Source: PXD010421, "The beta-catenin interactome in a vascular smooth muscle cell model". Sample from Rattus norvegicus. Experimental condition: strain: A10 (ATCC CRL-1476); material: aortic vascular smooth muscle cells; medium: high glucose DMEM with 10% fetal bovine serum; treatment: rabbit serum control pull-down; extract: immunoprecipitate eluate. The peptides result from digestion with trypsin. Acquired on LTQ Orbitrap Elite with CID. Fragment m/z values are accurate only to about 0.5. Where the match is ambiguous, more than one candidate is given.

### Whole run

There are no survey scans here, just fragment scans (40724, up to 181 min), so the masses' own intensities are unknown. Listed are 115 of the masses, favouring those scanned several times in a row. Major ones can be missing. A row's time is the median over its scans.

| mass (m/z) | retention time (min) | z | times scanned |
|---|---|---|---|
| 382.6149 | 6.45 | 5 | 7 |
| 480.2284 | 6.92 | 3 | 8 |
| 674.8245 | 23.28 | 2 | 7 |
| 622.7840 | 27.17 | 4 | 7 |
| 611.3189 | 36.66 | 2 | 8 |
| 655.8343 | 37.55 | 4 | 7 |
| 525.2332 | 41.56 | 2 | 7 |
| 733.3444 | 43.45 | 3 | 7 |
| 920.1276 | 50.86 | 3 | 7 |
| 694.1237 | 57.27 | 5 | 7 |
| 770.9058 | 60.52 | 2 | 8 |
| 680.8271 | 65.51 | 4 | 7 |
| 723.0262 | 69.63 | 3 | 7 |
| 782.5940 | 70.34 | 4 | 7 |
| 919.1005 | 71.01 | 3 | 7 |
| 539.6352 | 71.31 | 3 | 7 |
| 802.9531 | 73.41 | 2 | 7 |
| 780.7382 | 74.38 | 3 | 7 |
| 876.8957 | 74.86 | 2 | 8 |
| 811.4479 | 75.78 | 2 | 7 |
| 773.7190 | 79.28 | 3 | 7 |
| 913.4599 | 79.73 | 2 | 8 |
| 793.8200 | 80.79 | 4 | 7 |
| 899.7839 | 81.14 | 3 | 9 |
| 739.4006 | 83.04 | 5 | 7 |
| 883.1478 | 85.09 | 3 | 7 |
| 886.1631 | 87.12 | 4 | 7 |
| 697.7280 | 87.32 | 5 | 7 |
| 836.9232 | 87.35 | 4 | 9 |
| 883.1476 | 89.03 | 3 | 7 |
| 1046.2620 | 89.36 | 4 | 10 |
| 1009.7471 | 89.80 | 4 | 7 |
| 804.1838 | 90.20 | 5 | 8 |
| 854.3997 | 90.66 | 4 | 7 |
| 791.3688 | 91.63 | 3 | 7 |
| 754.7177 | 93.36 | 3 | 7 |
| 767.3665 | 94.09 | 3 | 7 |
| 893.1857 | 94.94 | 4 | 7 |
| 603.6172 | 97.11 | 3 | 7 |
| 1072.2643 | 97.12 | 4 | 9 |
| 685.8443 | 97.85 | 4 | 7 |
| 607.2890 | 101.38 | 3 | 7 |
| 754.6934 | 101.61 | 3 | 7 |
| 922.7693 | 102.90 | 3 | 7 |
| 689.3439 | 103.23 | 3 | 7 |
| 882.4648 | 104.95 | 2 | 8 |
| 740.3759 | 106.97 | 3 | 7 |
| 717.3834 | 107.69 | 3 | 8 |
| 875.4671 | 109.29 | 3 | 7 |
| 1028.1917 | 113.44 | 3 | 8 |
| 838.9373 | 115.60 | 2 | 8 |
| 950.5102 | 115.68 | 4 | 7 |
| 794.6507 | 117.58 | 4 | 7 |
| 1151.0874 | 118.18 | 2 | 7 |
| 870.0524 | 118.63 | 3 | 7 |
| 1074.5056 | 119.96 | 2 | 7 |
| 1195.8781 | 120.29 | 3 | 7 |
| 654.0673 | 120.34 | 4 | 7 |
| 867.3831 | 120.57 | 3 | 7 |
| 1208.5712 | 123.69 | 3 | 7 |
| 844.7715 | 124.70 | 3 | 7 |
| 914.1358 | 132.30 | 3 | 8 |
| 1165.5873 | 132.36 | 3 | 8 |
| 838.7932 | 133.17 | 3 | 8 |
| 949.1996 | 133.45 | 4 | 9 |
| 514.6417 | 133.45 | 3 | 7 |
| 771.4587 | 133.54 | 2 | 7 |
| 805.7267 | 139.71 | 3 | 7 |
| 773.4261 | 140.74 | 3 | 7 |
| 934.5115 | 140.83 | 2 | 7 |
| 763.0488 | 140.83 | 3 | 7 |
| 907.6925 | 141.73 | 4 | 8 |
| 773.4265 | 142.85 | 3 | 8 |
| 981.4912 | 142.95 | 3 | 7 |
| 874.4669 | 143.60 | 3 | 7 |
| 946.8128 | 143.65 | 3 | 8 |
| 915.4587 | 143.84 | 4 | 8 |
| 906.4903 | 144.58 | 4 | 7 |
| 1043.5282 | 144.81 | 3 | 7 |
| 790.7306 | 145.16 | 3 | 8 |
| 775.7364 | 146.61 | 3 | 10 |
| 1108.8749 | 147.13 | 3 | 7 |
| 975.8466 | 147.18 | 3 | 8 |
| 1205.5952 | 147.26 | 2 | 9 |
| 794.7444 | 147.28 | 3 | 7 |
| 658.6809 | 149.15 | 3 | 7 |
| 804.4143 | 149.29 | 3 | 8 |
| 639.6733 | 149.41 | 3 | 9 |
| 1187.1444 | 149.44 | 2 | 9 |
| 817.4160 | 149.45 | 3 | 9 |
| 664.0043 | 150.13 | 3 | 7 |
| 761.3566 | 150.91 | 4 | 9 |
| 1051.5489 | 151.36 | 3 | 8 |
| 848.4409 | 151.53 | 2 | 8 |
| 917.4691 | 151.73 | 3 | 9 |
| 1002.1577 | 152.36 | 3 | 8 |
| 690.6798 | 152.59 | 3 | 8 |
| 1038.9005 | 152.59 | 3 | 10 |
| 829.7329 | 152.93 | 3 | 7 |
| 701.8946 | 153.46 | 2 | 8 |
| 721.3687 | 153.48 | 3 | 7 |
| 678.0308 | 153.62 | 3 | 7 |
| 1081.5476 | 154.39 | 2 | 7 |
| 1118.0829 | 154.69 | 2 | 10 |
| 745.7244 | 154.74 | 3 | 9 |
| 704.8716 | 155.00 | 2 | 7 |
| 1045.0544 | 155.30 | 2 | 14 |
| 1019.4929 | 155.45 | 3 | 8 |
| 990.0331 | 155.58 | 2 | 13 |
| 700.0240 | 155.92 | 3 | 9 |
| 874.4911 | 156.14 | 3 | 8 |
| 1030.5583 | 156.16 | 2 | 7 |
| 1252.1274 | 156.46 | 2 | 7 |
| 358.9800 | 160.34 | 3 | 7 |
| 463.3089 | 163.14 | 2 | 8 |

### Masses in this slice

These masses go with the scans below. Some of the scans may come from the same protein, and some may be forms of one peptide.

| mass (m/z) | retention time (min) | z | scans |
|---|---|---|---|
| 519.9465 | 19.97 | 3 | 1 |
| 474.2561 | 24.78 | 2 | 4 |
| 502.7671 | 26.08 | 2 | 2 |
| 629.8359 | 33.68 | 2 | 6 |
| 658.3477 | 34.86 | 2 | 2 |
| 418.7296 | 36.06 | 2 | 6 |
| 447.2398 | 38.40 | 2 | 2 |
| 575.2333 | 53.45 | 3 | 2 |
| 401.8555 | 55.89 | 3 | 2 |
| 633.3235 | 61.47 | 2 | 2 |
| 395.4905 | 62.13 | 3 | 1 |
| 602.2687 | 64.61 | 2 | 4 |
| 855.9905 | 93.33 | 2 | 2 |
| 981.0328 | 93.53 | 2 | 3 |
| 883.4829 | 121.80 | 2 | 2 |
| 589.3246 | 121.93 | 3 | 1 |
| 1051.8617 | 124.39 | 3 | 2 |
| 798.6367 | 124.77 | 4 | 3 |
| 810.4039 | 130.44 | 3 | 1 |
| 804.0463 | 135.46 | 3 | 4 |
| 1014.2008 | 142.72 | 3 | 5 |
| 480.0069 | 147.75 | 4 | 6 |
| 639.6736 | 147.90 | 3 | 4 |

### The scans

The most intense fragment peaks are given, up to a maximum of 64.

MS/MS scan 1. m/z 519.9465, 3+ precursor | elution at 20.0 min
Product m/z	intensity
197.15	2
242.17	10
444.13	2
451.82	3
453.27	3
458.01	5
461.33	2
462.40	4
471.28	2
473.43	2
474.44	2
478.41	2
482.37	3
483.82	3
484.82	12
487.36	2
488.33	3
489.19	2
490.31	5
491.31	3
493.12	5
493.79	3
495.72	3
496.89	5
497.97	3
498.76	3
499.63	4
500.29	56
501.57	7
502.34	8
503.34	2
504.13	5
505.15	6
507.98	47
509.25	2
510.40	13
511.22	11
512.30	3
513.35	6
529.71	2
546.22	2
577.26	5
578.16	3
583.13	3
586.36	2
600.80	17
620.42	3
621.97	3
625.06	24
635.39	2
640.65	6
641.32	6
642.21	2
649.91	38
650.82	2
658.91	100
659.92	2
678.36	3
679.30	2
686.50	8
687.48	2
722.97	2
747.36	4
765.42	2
Ion assignments: 577.26 -> y5 | 678.36 -> y6 | 765.42 -> y7 | 658.91 -> y13^2+ | 242.17 -> b2 | 635.39 -> b6 | 649.91 -> y13-H2O^2+
Best hit: LKPPAQTGSTSDSLR
Reliability: firm
From: Ashwin (Q5RJT0)

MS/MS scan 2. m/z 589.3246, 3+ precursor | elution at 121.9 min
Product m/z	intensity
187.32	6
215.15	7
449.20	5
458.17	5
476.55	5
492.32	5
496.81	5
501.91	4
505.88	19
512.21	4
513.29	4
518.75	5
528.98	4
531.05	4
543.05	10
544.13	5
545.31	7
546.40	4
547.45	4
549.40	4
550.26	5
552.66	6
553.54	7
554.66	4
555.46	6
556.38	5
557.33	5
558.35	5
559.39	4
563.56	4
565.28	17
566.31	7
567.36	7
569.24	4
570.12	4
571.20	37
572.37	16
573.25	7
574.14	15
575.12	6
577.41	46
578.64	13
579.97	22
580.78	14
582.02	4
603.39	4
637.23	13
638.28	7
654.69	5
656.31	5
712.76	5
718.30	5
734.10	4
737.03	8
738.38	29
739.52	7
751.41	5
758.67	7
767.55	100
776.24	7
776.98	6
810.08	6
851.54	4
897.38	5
Ion assignments: 637.23 -> y5 | 738.38 -> y6 | 851.54 -> y7 | 215.15 -> b2 | 543.05 -> b5 | 656.31 -> b6 | 565.28 -> b11^2+ | 737.03 -> b14^2+ | 767.55 -> y14-H2O^2+ | 505.88 -> b10-H2O^2+ | 739.52 -> y6 iso1
Best hit: TISQLLSATLTDEVFK
Reliability: firm
From: Replication protein A 32 kDa subunit (Rpa2, Q63528)

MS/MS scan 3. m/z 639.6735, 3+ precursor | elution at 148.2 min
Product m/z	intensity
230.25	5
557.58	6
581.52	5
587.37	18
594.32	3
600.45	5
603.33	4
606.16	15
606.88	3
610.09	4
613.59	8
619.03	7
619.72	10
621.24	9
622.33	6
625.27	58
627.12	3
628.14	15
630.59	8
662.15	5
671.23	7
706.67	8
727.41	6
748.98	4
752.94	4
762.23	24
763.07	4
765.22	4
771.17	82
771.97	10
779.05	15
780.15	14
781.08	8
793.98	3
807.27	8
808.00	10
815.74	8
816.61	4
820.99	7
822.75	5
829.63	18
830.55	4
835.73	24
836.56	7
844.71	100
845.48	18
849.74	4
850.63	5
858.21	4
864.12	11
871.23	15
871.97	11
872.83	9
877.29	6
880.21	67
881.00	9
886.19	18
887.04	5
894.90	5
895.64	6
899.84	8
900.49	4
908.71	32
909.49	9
Ion assignments: 727.41 -> y12^2+ | 771.17 -> y13^2+ | 844.71 -> y14^2+ | 880.21 -> y15^2+ | 908.71 -> y16^2+ | 230.25 -> b3 | 779.05 -> b14^2+ | 829.63 -> b15^2+ | 886.19 -> b16^2+
Best hit: TGAFSIPVIQIVYETLK plus a calcium ion in place of two protons (+37.947 Da), site not determined
Reliability: good
From: ATP-dependent RNA helicase DDX1 (Ddx1, Q641Y8)

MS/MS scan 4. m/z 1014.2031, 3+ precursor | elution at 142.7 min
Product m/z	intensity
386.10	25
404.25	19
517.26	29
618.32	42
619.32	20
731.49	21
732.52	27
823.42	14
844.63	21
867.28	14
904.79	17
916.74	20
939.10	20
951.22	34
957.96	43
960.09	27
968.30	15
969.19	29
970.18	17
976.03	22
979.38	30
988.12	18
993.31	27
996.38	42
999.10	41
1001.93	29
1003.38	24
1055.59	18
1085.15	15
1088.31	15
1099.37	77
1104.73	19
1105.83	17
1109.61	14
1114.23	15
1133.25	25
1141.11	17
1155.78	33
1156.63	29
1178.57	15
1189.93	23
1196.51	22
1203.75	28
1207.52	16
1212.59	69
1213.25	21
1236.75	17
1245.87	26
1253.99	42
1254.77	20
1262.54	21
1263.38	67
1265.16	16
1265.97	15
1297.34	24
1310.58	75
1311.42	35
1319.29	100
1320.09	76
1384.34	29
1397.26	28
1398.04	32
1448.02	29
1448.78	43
Ion assignments: 404.25 -> y3 | 517.26 -> y4 | 618.32 -> y5 | 731.49 -> y6 | 844.63 -> y7 | 1104.73 -> y9 | 1448.78 -> y12 | 951.22 -> y16^2+ | 1253.99 -> y21^2+ | 1397.26 -> y24^2+ | 1003.38 -> b9 | 904.79 -> b16^2+ | 969.19 -> b17^2+ | 1099.37 -> b19^2+ | 1155.78 -> b20^2+ | 1212.59 -> b21^2+ | 1262.54 -> b22^2+ | 1319.29 -> b23^2+ | 1448.02 -> b25^2+ | 386.10 -> y3-H2O | 960.09 -> b17-H2O^2+ | 619.32 -> y5 iso1 | 1105.83 -> y9 iso1
Best hit: SC(cam)TDAELLLHPELLSQEFLLLTLEQK
Reliability: firm
From: Ashwin (Q5RJT0)

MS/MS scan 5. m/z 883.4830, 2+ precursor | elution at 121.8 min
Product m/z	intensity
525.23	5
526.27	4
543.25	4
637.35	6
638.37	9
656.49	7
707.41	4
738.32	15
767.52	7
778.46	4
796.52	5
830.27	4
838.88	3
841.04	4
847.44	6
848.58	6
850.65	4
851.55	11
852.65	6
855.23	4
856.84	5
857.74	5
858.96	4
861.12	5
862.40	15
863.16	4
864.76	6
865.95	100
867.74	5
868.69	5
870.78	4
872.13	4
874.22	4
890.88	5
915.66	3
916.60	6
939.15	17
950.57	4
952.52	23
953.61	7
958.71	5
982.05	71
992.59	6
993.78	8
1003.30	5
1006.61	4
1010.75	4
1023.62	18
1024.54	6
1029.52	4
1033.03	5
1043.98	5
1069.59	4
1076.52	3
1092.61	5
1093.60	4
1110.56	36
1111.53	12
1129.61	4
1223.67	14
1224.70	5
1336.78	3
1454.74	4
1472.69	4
The same neutral mass as scan 2, in a different charge state and at about the same time. The peaks in common include that scan's b5, b6, y5, y6 and y7.
Ion assignments: 637.35 -> y5 | 738.32 -> y6 | 851.55 -> y7 | 952.52 -> y8 | 1023.62 -> y9 | 1110.56 -> y10 | 1223.67 -> y11 | 1336.78 -> y12 | 543.25 -> b5 | 656.49 -> b6 | 915.66 -> b9 | 1129.61 -> b11 | 1006.61 -> y9-NH3 | 1092.61 -> y10-H2O | 525.23 -> b5-H2O | 638.37 -> b6-H2O | 796.52 -> b8-H2O | 1454.74 -> b14-H2O | 852.65 -> y7 iso1 | 953.61 -> y8 iso1 | 1024.54 -> y9 iso1 | 1111.53 -> y10 iso1 | 1224.70 -> y11 iso1
Best hit: TISQLLSATLTDEVFK
Reliability: firm
From: Replication protein A 32 kDa subunit (Rpa2, Q63528)

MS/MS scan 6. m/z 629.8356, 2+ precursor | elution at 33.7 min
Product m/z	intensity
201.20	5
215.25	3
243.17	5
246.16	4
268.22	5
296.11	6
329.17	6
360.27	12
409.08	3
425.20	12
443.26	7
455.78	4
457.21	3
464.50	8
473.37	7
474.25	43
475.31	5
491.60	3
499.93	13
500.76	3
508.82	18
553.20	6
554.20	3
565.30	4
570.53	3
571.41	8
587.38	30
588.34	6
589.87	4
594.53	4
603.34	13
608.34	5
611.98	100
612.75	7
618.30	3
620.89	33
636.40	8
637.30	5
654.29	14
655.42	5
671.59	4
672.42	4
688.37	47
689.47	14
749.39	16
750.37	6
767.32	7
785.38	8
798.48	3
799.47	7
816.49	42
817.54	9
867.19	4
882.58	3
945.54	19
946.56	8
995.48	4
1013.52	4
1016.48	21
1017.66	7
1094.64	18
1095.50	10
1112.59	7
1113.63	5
Ion assignments: 246.16 -> y2 | 360.27 -> y3 | 474.25 -> y4 | 587.38 -> y5 | 688.37 -> y6 | 816.49 -> y7 | 945.54 -> y8 | 473.37 -> y8^2+ | 1016.48 -> y9 | 508.82 -> y9^2+ | 565.30 -> y10^2+ | 243.17 -> b2 | 443.26 -> b4 | 571.41 -> b5 | 672.42 -> b6 | 785.38 -> b7 | 1013.52 -> b9 | 457.21 -> y4-NH3 | 798.48 -> y7-H2O | 799.47 -> y7-NH3 | 499.93 -> y9-H2O^2+ | 296.11 -> b3-H2O | 425.20 -> b4-H2O | 553.20 -> b5-H2O | 654.29 -> b6-H2O | 995.48 -> b9-H2O | 1094.64 -> b10-H2O | 215.25 -> a2 | 620.89 -> p-H2O^2+ | 475.31 -> y4 iso1 | 588.34 -> y5 iso1 | 689.47 -> y6 iso1 | 817.54 -> y7 iso1 | 946.56 -> y8 iso1 | 1017.66 -> y9 iso1 | 1095.50 -> b10-H2O iso1
Best hit: ELAEQTLNNVK
Reliability: firm
From: ATP-dependent RNA helicase DDX1 (Ddx1, Q641Y8)

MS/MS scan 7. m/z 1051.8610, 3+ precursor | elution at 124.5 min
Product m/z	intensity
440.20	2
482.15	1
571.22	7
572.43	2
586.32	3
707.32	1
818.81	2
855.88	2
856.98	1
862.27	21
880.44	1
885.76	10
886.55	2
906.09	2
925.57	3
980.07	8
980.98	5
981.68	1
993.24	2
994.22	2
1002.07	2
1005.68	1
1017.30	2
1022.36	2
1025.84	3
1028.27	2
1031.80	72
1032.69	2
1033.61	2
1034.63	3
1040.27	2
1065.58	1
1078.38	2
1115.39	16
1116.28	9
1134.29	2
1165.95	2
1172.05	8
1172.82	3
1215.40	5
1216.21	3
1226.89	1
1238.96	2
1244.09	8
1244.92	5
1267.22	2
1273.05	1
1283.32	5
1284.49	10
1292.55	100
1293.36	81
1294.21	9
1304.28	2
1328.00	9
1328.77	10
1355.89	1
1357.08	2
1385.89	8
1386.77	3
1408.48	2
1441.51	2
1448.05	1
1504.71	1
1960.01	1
Ion assignments: 586.32 -> y4 | 980.07 -> y16^2+ | 1115.39 -> y19^2+ | 1172.05 -> y20^2+ | 1215.40 -> y21^2+ | 1244.09 -> y22^2+ | 862.27 -> y23^3+ | 1328.00 -> y24^2+ | 885.76 -> y24^3+ | 1441.51 -> y26^2+ | 571.22 -> b6 | 925.57 -> b10 | 1284.49 -> b25^2+ | 440.20 -> y3-H2O | 1283.32 -> y23-H2O^2+ | 1292.55 -> y10 or b14
Best hit: GVDLDAPGSINGVPLLEVDLDSFEDKPWR
Reliability: good
From: Pre-mRNA 3'-end-processing factor FIP1 (Fip1l1, Q5U317)

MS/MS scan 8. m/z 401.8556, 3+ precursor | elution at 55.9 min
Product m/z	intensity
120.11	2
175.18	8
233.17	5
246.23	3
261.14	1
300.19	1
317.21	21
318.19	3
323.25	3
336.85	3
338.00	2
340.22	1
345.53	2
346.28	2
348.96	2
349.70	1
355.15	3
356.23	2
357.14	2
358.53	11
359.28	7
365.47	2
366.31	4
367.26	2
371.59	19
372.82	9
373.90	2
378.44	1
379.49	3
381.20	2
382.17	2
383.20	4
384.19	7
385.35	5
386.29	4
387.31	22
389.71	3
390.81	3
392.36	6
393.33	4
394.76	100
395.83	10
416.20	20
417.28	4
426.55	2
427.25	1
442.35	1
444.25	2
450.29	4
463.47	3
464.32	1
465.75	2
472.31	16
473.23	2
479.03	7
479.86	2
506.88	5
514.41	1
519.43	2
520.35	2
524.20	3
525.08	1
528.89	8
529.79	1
Ion assignments: 175.18 -> y1 | 246.23 -> y2 | 317.21 -> y3 | 416.20 -> y4 | 472.31 -> y8^2+ | 394.76 -> b6^2+ | 233.17 -> a2 | 417.28 -> y4 iso1
Best hit: FLIC(cam)TDVAAR and a calcium ion in place of two protons (+37.947 Da), position not fixed by the fragments
Reliability: good
From: ATP-dependent RNA helicase DDX1 (Ddx1, Q641Y8)

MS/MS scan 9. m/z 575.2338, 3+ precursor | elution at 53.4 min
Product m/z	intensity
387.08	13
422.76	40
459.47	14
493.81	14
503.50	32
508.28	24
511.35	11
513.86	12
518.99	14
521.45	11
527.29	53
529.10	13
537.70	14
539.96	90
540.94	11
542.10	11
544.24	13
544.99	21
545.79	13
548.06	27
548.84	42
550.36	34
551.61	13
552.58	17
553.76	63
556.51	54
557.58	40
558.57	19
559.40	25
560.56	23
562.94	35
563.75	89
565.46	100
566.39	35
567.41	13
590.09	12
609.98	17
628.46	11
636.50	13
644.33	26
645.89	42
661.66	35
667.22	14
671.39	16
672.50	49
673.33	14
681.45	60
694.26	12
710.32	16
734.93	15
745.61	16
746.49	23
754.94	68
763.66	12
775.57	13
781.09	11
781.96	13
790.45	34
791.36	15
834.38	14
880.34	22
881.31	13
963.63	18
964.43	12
Ion assignments: 550.36 -> y4 | 710.32 -> y5 | 880.34 -> y7 | 645.89 -> y11^2+ | 681.45 -> y12^2+ | 754.94 -> y13^2+ | 790.45 -> y14^2+ | 422.76 -> b9^2+ | 775.57 -> b15^2+ | 881.31 -> y7 iso1
Best hit: GSAFAIGSDGLC(cam)C(cam)QSR with a calcium ion in place of two protons (+37.947 Da) (unlocalised)
Reliability: good
From: ATP-dependent RNA helicase DDX1 (Ddx1, Q641Y8)

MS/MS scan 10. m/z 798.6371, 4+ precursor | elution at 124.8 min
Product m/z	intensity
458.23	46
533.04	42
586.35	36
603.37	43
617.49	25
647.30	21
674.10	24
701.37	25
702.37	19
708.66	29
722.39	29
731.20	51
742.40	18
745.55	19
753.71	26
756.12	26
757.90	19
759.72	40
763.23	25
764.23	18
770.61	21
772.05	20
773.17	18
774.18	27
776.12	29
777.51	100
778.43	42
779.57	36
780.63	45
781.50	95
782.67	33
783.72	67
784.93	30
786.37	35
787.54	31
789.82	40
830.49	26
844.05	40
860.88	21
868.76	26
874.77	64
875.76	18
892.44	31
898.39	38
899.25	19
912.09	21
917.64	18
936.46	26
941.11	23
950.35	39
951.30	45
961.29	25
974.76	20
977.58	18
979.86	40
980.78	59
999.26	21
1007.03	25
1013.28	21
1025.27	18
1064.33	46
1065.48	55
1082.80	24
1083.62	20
Relative to scan 7, the neutral mass is about 37.96 Da heavier. Shared peaks include scan 7's y4. Moved by the same mass, divided by the ion's charge: that scan's y16^2+ to 999.26, y24^3+ to 898.39.
Ion assignments: 458.23 -> y3 | 586.35 -> y4 | 701.37 -> y5 | 830.49 -> y6 | 977.58 -> y7 | 999.26 -> y16^2+ | 898.39 -> y24^3+ | 759.72 -> b16^2+ | 1007.03 -> b20^2+ | 950.35 -> y15^2+ or b19^2+ | 1064.33 -> y8 or b21^2+
Best hit: GVDLDAPGSINGVPLLEVDLDSFEDKPWR with a potassium ion in place of a proton (+37.956 Da) (unlocalised)
Reliability: good
From: Pre-mRNA 3'-end-processing factor FIP1 (Fip1l1, Q5U317)

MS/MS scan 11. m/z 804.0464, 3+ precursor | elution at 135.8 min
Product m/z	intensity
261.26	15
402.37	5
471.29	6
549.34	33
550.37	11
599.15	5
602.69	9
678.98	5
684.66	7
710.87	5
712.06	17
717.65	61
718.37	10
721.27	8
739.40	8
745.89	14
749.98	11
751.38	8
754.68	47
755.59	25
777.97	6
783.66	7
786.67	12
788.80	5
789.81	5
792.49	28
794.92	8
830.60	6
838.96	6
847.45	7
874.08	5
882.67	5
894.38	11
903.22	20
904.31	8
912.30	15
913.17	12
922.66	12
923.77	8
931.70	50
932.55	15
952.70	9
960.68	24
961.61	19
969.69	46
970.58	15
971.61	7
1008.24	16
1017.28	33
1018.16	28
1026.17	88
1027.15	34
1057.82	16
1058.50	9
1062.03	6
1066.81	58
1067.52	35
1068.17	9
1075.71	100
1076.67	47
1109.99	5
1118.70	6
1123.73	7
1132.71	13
Ion assignments: -
Best hit: none found

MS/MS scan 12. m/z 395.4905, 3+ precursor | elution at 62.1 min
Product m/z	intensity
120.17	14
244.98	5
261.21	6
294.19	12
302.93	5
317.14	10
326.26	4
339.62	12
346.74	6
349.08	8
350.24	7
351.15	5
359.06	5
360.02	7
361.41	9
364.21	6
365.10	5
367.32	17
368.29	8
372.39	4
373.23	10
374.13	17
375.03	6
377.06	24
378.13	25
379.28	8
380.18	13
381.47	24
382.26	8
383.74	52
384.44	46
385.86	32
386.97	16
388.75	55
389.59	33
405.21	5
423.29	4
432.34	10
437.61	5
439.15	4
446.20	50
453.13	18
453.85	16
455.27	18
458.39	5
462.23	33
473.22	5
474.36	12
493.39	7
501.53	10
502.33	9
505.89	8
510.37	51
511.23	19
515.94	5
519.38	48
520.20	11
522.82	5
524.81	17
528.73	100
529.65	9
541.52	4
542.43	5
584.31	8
Ion assignments: 294.19 -> y2 | 423.29 -> y3 | 388.75 -> y6^2+ | 462.23 -> y7^2+ | 519.38 -> y8^2+ | 446.20 -> b7^2+ | 405.21 -> y3-H2O | 120.17 -> F immonium
Best hit: FNFGEEEFK + a calcium ion in place of two protons (+37.947 Da) (site open)
Reliability: good
From: ATP-dependent RNA helicase DDX1 (Ddx1, Q641Y8)

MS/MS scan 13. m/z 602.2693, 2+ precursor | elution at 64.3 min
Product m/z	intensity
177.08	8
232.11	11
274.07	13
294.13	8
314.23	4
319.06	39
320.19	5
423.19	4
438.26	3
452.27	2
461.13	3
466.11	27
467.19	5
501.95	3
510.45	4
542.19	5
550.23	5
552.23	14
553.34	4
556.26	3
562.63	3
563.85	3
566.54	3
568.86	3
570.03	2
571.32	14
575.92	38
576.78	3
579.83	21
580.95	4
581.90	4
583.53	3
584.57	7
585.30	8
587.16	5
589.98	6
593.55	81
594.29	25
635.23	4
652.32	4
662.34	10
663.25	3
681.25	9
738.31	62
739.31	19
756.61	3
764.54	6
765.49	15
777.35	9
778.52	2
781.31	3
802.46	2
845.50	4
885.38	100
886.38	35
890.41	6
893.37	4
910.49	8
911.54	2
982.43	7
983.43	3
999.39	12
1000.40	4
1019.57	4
Ion assignments: 294.13 -> y2 | 423.19 -> y3 | 552.23 -> y4 | 681.25 -> y5 | 738.31 -> y6 | 885.38 -> y7 | 999.39 -> y8 | 319.06 -> b2 | 466.11 -> b3 | 652.32 -> b5 | 781.31 -> b6 | 910.49 -> b7 | 982.43 -> y8-NH3 | 635.23 -> b5-NH3 | 893.37 -> b7-NH3 | 177.08 -> a1 | 438.26 -> a3 | 593.55 -> p-H2O^2+ | 467.19 -> b3 iso1 | 553.34 -> y4 iso1 | 739.31 -> y6 iso1 | 886.38 -> y7 iso1 | 911.54 -> b7 iso1 | 983.43 -> y8-NH3 iso1 | 1000.40 -> y8 iso1
Best hit: (cam)-FNFGEEEFK
Reliability: good
From: ATP-dependent RNA helicase DDX1 (Ddx1, Q641Y8)

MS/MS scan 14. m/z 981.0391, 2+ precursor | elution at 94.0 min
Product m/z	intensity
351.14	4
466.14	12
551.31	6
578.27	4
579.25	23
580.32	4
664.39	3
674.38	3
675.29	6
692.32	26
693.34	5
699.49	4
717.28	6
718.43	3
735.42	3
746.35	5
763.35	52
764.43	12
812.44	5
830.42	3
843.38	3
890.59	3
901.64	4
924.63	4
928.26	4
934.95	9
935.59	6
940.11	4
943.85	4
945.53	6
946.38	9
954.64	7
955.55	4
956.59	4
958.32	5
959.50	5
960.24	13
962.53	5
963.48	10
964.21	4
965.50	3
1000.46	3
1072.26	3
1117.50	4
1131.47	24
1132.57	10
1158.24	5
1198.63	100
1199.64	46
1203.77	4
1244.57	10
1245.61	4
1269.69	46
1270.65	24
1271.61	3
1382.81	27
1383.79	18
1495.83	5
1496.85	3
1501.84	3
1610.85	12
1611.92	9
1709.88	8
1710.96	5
Ion assignments: 1000.46 -> y9 | 1198.63 -> y11 | 1269.69 -> y12 | 1382.81 -> y13 | 1495.83 -> y14 | 1610.85 -> y15 | 1709.88 -> y16 | 351.14 -> b3 | 466.14 -> b4 | 579.25 -> b5 | 692.32 -> b6 | 763.35 -> b7 | 1501.84 -> b14 | 674.38 -> b6-H2O | 675.29 -> b6-NH3 | 746.35 -> b7-NH3 | 664.39 -> a6 | 735.42 -> a7 | 580.32 -> b5 iso1 | 693.34 -> b6 iso1 | 764.43 -> b7 iso1 | 1199.64 -> y11 iso1 | 1270.65 -> y12 iso1 | 1383.79 -> y13 iso1 | 1496.85 -> y14 iso1 | 1611.92 -> y15 iso1 | 1710.96 -> y16 iso1
Best hit: (cam)-GHVDILAPTVQELAALEK
Reliability: tentative
Alternatives: GH(cam)VDILAPTVQELAALEK (speculative)
From: ATP-dependent RNA helicase DDX1 (Ddx1, Q641Y8), if the peptide is right

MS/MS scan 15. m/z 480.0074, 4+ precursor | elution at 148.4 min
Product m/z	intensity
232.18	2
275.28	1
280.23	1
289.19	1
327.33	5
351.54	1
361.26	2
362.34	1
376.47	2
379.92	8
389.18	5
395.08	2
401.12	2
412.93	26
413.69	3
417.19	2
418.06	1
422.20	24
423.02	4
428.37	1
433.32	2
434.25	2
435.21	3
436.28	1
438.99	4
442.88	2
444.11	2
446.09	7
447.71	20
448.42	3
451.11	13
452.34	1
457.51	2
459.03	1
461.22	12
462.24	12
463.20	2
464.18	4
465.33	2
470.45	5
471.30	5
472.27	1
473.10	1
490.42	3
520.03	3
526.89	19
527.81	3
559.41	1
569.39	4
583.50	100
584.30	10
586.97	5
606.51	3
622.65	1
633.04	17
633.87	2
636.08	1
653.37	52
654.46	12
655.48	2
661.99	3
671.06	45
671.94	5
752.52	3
Ion assignments: -
Best hit: unassigned

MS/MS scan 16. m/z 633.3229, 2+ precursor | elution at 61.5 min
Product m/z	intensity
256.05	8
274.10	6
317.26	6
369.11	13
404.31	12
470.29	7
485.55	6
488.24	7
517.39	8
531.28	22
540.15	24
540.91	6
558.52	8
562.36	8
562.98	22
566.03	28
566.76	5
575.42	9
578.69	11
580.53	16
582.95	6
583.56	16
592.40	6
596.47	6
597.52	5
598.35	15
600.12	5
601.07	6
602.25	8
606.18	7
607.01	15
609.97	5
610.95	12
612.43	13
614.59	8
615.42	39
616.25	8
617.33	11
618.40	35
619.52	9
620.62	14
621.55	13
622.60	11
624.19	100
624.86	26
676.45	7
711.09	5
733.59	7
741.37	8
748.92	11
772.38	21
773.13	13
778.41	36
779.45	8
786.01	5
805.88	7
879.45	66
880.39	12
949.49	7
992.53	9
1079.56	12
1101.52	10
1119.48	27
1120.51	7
Ion assignments: 317.26 -> y3 | 404.31 -> y4 | 517.39 -> y5 | 618.40 -> y6 | 778.41 -> y7 | 879.45 -> y8 | 992.53 -> y9 | 1079.56 -> y10 | 274.10 -> b3 | 488.24 -> b5 | 949.49 -> b9 | 1119.48 -> b11 | 256.05 -> b3-H2O | 369.11 -> b4-H2O | 470.29 -> b5-H2O | 1101.52 -> b11-H2O | 624.19 -> p-H2O^2+ | 619.52 -> y6 iso1 | 779.45 -> y7 iso1 | 880.39 -> y8 iso1 | 1120.51 -> b11 iso1
Best hit: DASLTC(cam)TLSGLK
Reliability: firm

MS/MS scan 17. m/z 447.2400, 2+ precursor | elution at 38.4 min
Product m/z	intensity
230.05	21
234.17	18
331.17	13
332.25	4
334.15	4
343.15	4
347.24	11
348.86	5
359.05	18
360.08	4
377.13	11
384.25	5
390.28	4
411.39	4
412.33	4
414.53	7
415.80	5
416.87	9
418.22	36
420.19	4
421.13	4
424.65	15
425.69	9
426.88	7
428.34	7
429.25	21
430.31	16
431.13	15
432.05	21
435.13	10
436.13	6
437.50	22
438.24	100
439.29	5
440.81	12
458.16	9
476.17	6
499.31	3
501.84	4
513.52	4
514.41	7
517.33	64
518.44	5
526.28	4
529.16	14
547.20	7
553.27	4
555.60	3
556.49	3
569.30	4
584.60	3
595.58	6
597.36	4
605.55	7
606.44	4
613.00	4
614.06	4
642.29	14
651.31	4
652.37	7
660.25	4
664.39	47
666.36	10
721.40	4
Ion assignments: 234.17 -> y2 | 347.24 -> y3 | 418.22 -> y4 | 517.33 -> y5 | 664.39 -> y6 | 721.40 -> y7 | 230.05 -> b2 | 377.13 -> b3 | 476.17 -> b4 | 547.20 -> b5 | 660.25 -> b6 | 499.31 -> y5-H2O | 359.05 -> b3-H2O | 458.16 -> b4-H2O | 529.16 -> b5-H2O | 642.29 -> b6-H2O | 438.24 -> p-H2O^2+ | 360.08 -> b3-H2O iso1 | 518.44 -> y5 iso1
Best hit: D(cam)GFVALSK
Reliability: tentative
Alternatives: (cam)-DGFVALSK (speculative)
From: ATP-dependent RNA helicase DDX1 (Ddx1, Q641Y8)

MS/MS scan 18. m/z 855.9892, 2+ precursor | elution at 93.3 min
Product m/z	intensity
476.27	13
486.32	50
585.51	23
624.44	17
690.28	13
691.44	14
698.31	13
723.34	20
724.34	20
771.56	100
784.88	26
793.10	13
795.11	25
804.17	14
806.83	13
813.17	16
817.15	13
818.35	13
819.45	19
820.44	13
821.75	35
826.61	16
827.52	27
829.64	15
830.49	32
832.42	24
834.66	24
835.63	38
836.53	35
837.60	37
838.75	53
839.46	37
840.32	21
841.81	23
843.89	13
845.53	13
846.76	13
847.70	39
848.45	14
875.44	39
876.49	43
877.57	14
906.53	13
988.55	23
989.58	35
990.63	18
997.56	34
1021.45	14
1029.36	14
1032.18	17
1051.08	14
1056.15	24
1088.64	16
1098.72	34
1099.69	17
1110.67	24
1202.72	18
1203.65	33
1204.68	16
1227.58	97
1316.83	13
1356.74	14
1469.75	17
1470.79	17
Ion assignments: 476.27 -> y4 | 690.28 -> y6 | 818.35 -> y7 | 875.44 -> y8 | 988.55 -> y9 | 1202.72 -> y11 | 624.44 -> b6 | 723.34 -> b7 | 1021.45 -> b10
Best hit: (cam)-LPGAIDVIGQTITISR
Reliability: speculative
From: Pre-mRNA 3'-end-processing factor FIP1 (Fip1l1, Q5U317), if the peptide is right

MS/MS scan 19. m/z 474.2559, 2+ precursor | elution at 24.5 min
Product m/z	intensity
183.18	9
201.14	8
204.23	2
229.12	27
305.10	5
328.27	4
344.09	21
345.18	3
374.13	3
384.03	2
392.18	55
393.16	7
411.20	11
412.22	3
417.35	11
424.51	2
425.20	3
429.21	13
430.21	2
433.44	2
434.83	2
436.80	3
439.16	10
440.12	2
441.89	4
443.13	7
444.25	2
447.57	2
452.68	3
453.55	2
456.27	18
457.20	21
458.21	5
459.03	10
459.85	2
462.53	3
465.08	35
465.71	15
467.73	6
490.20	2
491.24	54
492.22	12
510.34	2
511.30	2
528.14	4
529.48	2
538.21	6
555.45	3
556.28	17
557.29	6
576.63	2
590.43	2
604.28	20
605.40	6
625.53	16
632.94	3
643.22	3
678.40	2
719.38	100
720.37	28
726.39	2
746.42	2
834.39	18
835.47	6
Ion assignments: 204.23 -> y2 | 305.10 -> y3 | 392.18 -> y4 | 491.24 -> y5 | 604.28 -> y6 | 719.38 -> y7 | 834.39 -> y8 | 229.12 -> b2 | 344.09 -> b3 | 457.20 -> b4 | 556.28 -> b5 | 643.22 -> b6 | 374.13 -> y4-H2O | 439.16 -> b4-H2O | 538.21 -> b5-H2O | 726.39 -> b7-H2O | 201.14 -> a2 | 429.21 -> a4 | 465.08 -> p-H2O^2+ | 393.16 -> y4 iso1 | 440.12 -> b4-H2O iso1 | 458.21 -> b4 iso1 | 492.22 -> y5 iso1 | 557.29 -> b5 iso1 | 605.40 -> y6 iso1 | 720.37 -> y7 iso1 | 835.47 -> y8 iso1
Best hit: LDDLVSTGK
Reliability: firm
From: ATP-dependent RNA helicase DDX1 (Ddx1, Q641Y8)

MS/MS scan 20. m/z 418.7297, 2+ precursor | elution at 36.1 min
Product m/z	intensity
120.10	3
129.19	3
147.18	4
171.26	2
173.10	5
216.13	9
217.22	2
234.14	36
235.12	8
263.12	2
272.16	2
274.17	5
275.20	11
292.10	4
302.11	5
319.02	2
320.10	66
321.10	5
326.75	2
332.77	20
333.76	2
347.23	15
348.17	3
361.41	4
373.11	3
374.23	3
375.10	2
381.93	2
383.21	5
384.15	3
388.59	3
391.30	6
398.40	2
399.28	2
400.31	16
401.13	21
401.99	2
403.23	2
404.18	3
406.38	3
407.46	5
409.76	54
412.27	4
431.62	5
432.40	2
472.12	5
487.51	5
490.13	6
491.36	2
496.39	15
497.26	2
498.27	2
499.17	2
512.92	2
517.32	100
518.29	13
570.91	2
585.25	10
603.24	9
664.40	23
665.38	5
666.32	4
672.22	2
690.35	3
Ion assignments: 147.18 -> y1 | 234.14 -> y2 | 347.23 -> y3 | 517.32 -> y5 | 664.40 -> y6 | 332.77 -> y6^2+ | 173.10 -> b2 | 320.10 -> b3 | 490.13 -> b5 | 603.24 -> b6 | 690.35 -> b7 | 216.13 -> y2-H2O | 400.31 -> y4-H2O | 302.11 -> b3-H2O | 401.13 -> b4-H2O | 472.12 -> b5-H2O | 585.25 -> b6-H2O | 292.10 -> a3 | 409.76 -> p-H2O^2+ | 120.10 -> F immonium | 401.99 -> b4-H2O iso1 | 518.29 -> y5 iso1 | 665.38 -> y6 iso1
Best hit: DGFVALSK
Reliability: firm
From: ATP-dependent RNA helicase DDX1 (Ddx1, Q641Y8)

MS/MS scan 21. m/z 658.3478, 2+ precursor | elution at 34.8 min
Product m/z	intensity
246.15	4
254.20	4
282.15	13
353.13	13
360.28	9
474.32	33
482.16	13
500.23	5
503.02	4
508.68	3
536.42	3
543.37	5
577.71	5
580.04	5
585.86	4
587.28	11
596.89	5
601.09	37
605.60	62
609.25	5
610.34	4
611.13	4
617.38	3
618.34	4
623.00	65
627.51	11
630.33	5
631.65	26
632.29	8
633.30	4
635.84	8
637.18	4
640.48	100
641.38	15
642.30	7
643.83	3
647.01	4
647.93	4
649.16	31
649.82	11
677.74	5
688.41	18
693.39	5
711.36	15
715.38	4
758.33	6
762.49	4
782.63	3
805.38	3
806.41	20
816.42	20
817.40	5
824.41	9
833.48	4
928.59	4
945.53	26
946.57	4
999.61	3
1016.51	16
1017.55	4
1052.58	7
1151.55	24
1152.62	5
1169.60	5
Against scan 6, the neutral mass is about 57.02 Da heavier. The peaks in common include that scan's y2, y3, y4, y5, y6, y7, y8 and y9. Moved by the same mass: scan 6's b4 to 500.23.
Ion assignments: 246.15 -> y2 | 360.28 -> y3 | 474.32 -> y4 | 587.28 -> y5 | 688.41 -> y6 | 816.42 -> y7 | 945.53 -> y8 | 1016.51 -> y9 | 500.23 -> b4 | 1169.60 -> b10 | 999.61 -> y9-NH3 | 282.15 -> b2-H2O | 353.13 -> b3-H2O | 482.16 -> b4-H2O | 711.36 -> b6-H2O | 824.41 -> b7-H2O | 1052.58 -> b9-H2O | 1151.55 -> b10-H2O | 649.16 -> p-H2O^2+ | 817.40 -> y7 iso1 | 946.57 -> y8 iso1 | 1017.55 -> y9 iso1
Best hit: E(cam)LAEQTLNNVK
Reliability: tentative
Alternatives: (cam)-ELAEQTLNNVK (speculative)
From: ATP-dependent RNA helicase DDX1 (Ddx1, Q641Y8), if the peptide is right

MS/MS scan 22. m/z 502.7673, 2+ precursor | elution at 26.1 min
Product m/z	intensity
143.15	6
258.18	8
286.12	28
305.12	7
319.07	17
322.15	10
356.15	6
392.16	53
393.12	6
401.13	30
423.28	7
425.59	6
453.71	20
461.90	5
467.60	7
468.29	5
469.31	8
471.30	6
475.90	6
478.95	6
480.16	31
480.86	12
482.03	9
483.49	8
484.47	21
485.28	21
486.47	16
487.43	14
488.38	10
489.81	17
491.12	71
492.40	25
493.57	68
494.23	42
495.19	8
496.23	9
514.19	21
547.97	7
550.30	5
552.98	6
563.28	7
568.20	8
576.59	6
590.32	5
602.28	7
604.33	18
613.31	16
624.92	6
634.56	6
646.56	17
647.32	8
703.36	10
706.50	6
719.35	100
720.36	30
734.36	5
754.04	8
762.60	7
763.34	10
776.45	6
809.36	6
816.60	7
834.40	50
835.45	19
Relative to scan 19, the neutral mass is about 57.02 Da heavier. The peaks in common include that scan's y3, y4, y5, y6, y7 and y8. Moved by the same mass: that scan's b2 to 286.12, b3 to 401.13, b4 to 514.19, b5 to 613.31.
Ion assignments: 305.12 -> y3 | 392.16 -> y4 | 491.12 -> y5 | 604.33 -> y6 | 719.35 -> y7 | 834.40 -> y8 | 286.12 -> b2 | 401.13 -> b3 | 514.19 -> b4 | 613.31 -> b5 | 496.23 -> b4-H2O | 143.15 -> a1 | 258.18 -> a2 | 493.57 -> p-H2O^2+ | 393.12 -> y4 iso1 | 720.36 -> y7 iso1 | 835.45 -> y8 iso1
Best hit: (cam)-LDDLVSTGK
Reliability: fair
From: ATP-dependent RNA helicase DDX1 (Ddx1, Q641Y8), if the peptide is right

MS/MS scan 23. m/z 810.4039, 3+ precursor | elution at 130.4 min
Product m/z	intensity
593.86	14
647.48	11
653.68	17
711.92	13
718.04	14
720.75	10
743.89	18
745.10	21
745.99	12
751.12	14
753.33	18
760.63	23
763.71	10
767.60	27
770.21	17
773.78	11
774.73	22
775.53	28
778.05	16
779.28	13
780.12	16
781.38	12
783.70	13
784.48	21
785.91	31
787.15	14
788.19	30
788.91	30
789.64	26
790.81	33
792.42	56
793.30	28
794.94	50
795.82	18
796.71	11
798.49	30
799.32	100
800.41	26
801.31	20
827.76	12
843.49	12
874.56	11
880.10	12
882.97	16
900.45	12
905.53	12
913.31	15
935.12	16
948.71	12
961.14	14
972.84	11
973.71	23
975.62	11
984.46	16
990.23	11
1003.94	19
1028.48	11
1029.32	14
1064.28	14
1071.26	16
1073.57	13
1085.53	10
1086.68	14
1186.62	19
Ion assignments: 1186.62 -> y10 | 593.86 -> y10^2+ | 1071.26 -> b19^2+
Best hit: (cam)-FLVLDEADGLLSQGYSDFINR
Reliability: speculative
Alternatives: FLVLDEADGLLSQGYSD(cam)FINR (speculative)
From: ATP-dependent RNA helicase DDX1 (Ddx1, Q641Y8), if the peptide is right

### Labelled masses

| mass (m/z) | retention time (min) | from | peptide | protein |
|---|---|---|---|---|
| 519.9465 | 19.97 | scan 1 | LKPPAQTGSTSDSLR | Ashwin (Q5RJT0) |
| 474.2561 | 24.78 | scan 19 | LDDLVSTGK | Ddx1 |
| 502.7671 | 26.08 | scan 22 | (cam)-LDDLVSTGK (uncertain) | Ddx1, if the peptide is right |
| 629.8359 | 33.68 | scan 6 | ELAEQTLNNVK | Ddx1 |
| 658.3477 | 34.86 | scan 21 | E(cam)LAEQTLNNVK (uncertain) | Ddx1, if the peptide is right |
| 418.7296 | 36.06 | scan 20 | DGFVALSK | Ddx1 |
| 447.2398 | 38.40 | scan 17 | D(cam)GFVALSK (site uncertain) | Ddx1 |
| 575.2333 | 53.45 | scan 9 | GSAFAIGSDGLC(cam)C(cam)QSR, carrying a calcium ion in place of two protons (+37.947 Da) at an undetermined site | Ddx1 |
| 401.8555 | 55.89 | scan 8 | FLIC(cam)TDVAAR plus a calcium ion in place of two protons (+37.947 Da), site not determined | Ddx1 |
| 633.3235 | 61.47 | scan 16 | DASLTC(cam)TLSGLK | - |
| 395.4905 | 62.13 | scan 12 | FNFGEEEFK + a calcium ion in place of two protons (+37.947 Da) (site open) | Ddx1 |
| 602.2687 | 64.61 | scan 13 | (cam)-FNFGEEEFK | Ddx1 |
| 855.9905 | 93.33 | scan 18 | (cam)-LPGAIDVIGQTITISR (only a guess) | Fip1l1, if the peptide is right |
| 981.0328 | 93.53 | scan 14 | (cam)-GHVDILAPTVQELAALEK (uncertain) | Ddx1, if the peptide is right |
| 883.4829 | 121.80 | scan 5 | TISQLLSATLTDEVFK | Rpa2 |
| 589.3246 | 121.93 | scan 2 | TISQLLSATLTDEVFK | Rpa2 |
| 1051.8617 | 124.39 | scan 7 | GVDLDAPGSINGVPLLEVDLDSFEDKPWR | Fip1l1 |
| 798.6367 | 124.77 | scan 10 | GVDLDAPGSINGVPLLEVDLDSFEDKPWR, carrying a potassium ion in place of a proton (+37.956 Da) at an undetermined site | Fip1l1 |
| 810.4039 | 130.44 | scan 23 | (cam)-FLVLDEADGLLSQGYSDFINR (only a guess) | Ddx1, if the peptide is right |
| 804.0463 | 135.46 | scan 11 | not assigned | - |
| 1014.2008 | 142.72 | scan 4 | SC(cam)TDAELLLHPELLSQEFLLLTLEQK | Ashwin (Q5RJT0) |
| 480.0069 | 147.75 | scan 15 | not assigned | - |
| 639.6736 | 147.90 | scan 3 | TGAFSIPVIQIVYETLK + a calcium ion in place of two protons (+37.947 Da) (site open) | Ddx1 |

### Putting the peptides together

- Scans 1 and 4: 2 peptides of Ashwin (Q5RJT0). These scans cover residues 9-34 and 126-140 of its 232 residues.
- Scans 3, 6, 8, 9, 12, 13, 17, 19 and 20: 7 peptides of ATP-dependent RNA helicase DDX1 (Ddx1, Q641Y8). These scans cover residues 53-69, 99-114, 240-248, 253-260, 297-307, 350-358 and 568-577 of its 740 residues. Scans 14, 21, 22 and 23 may belong here too.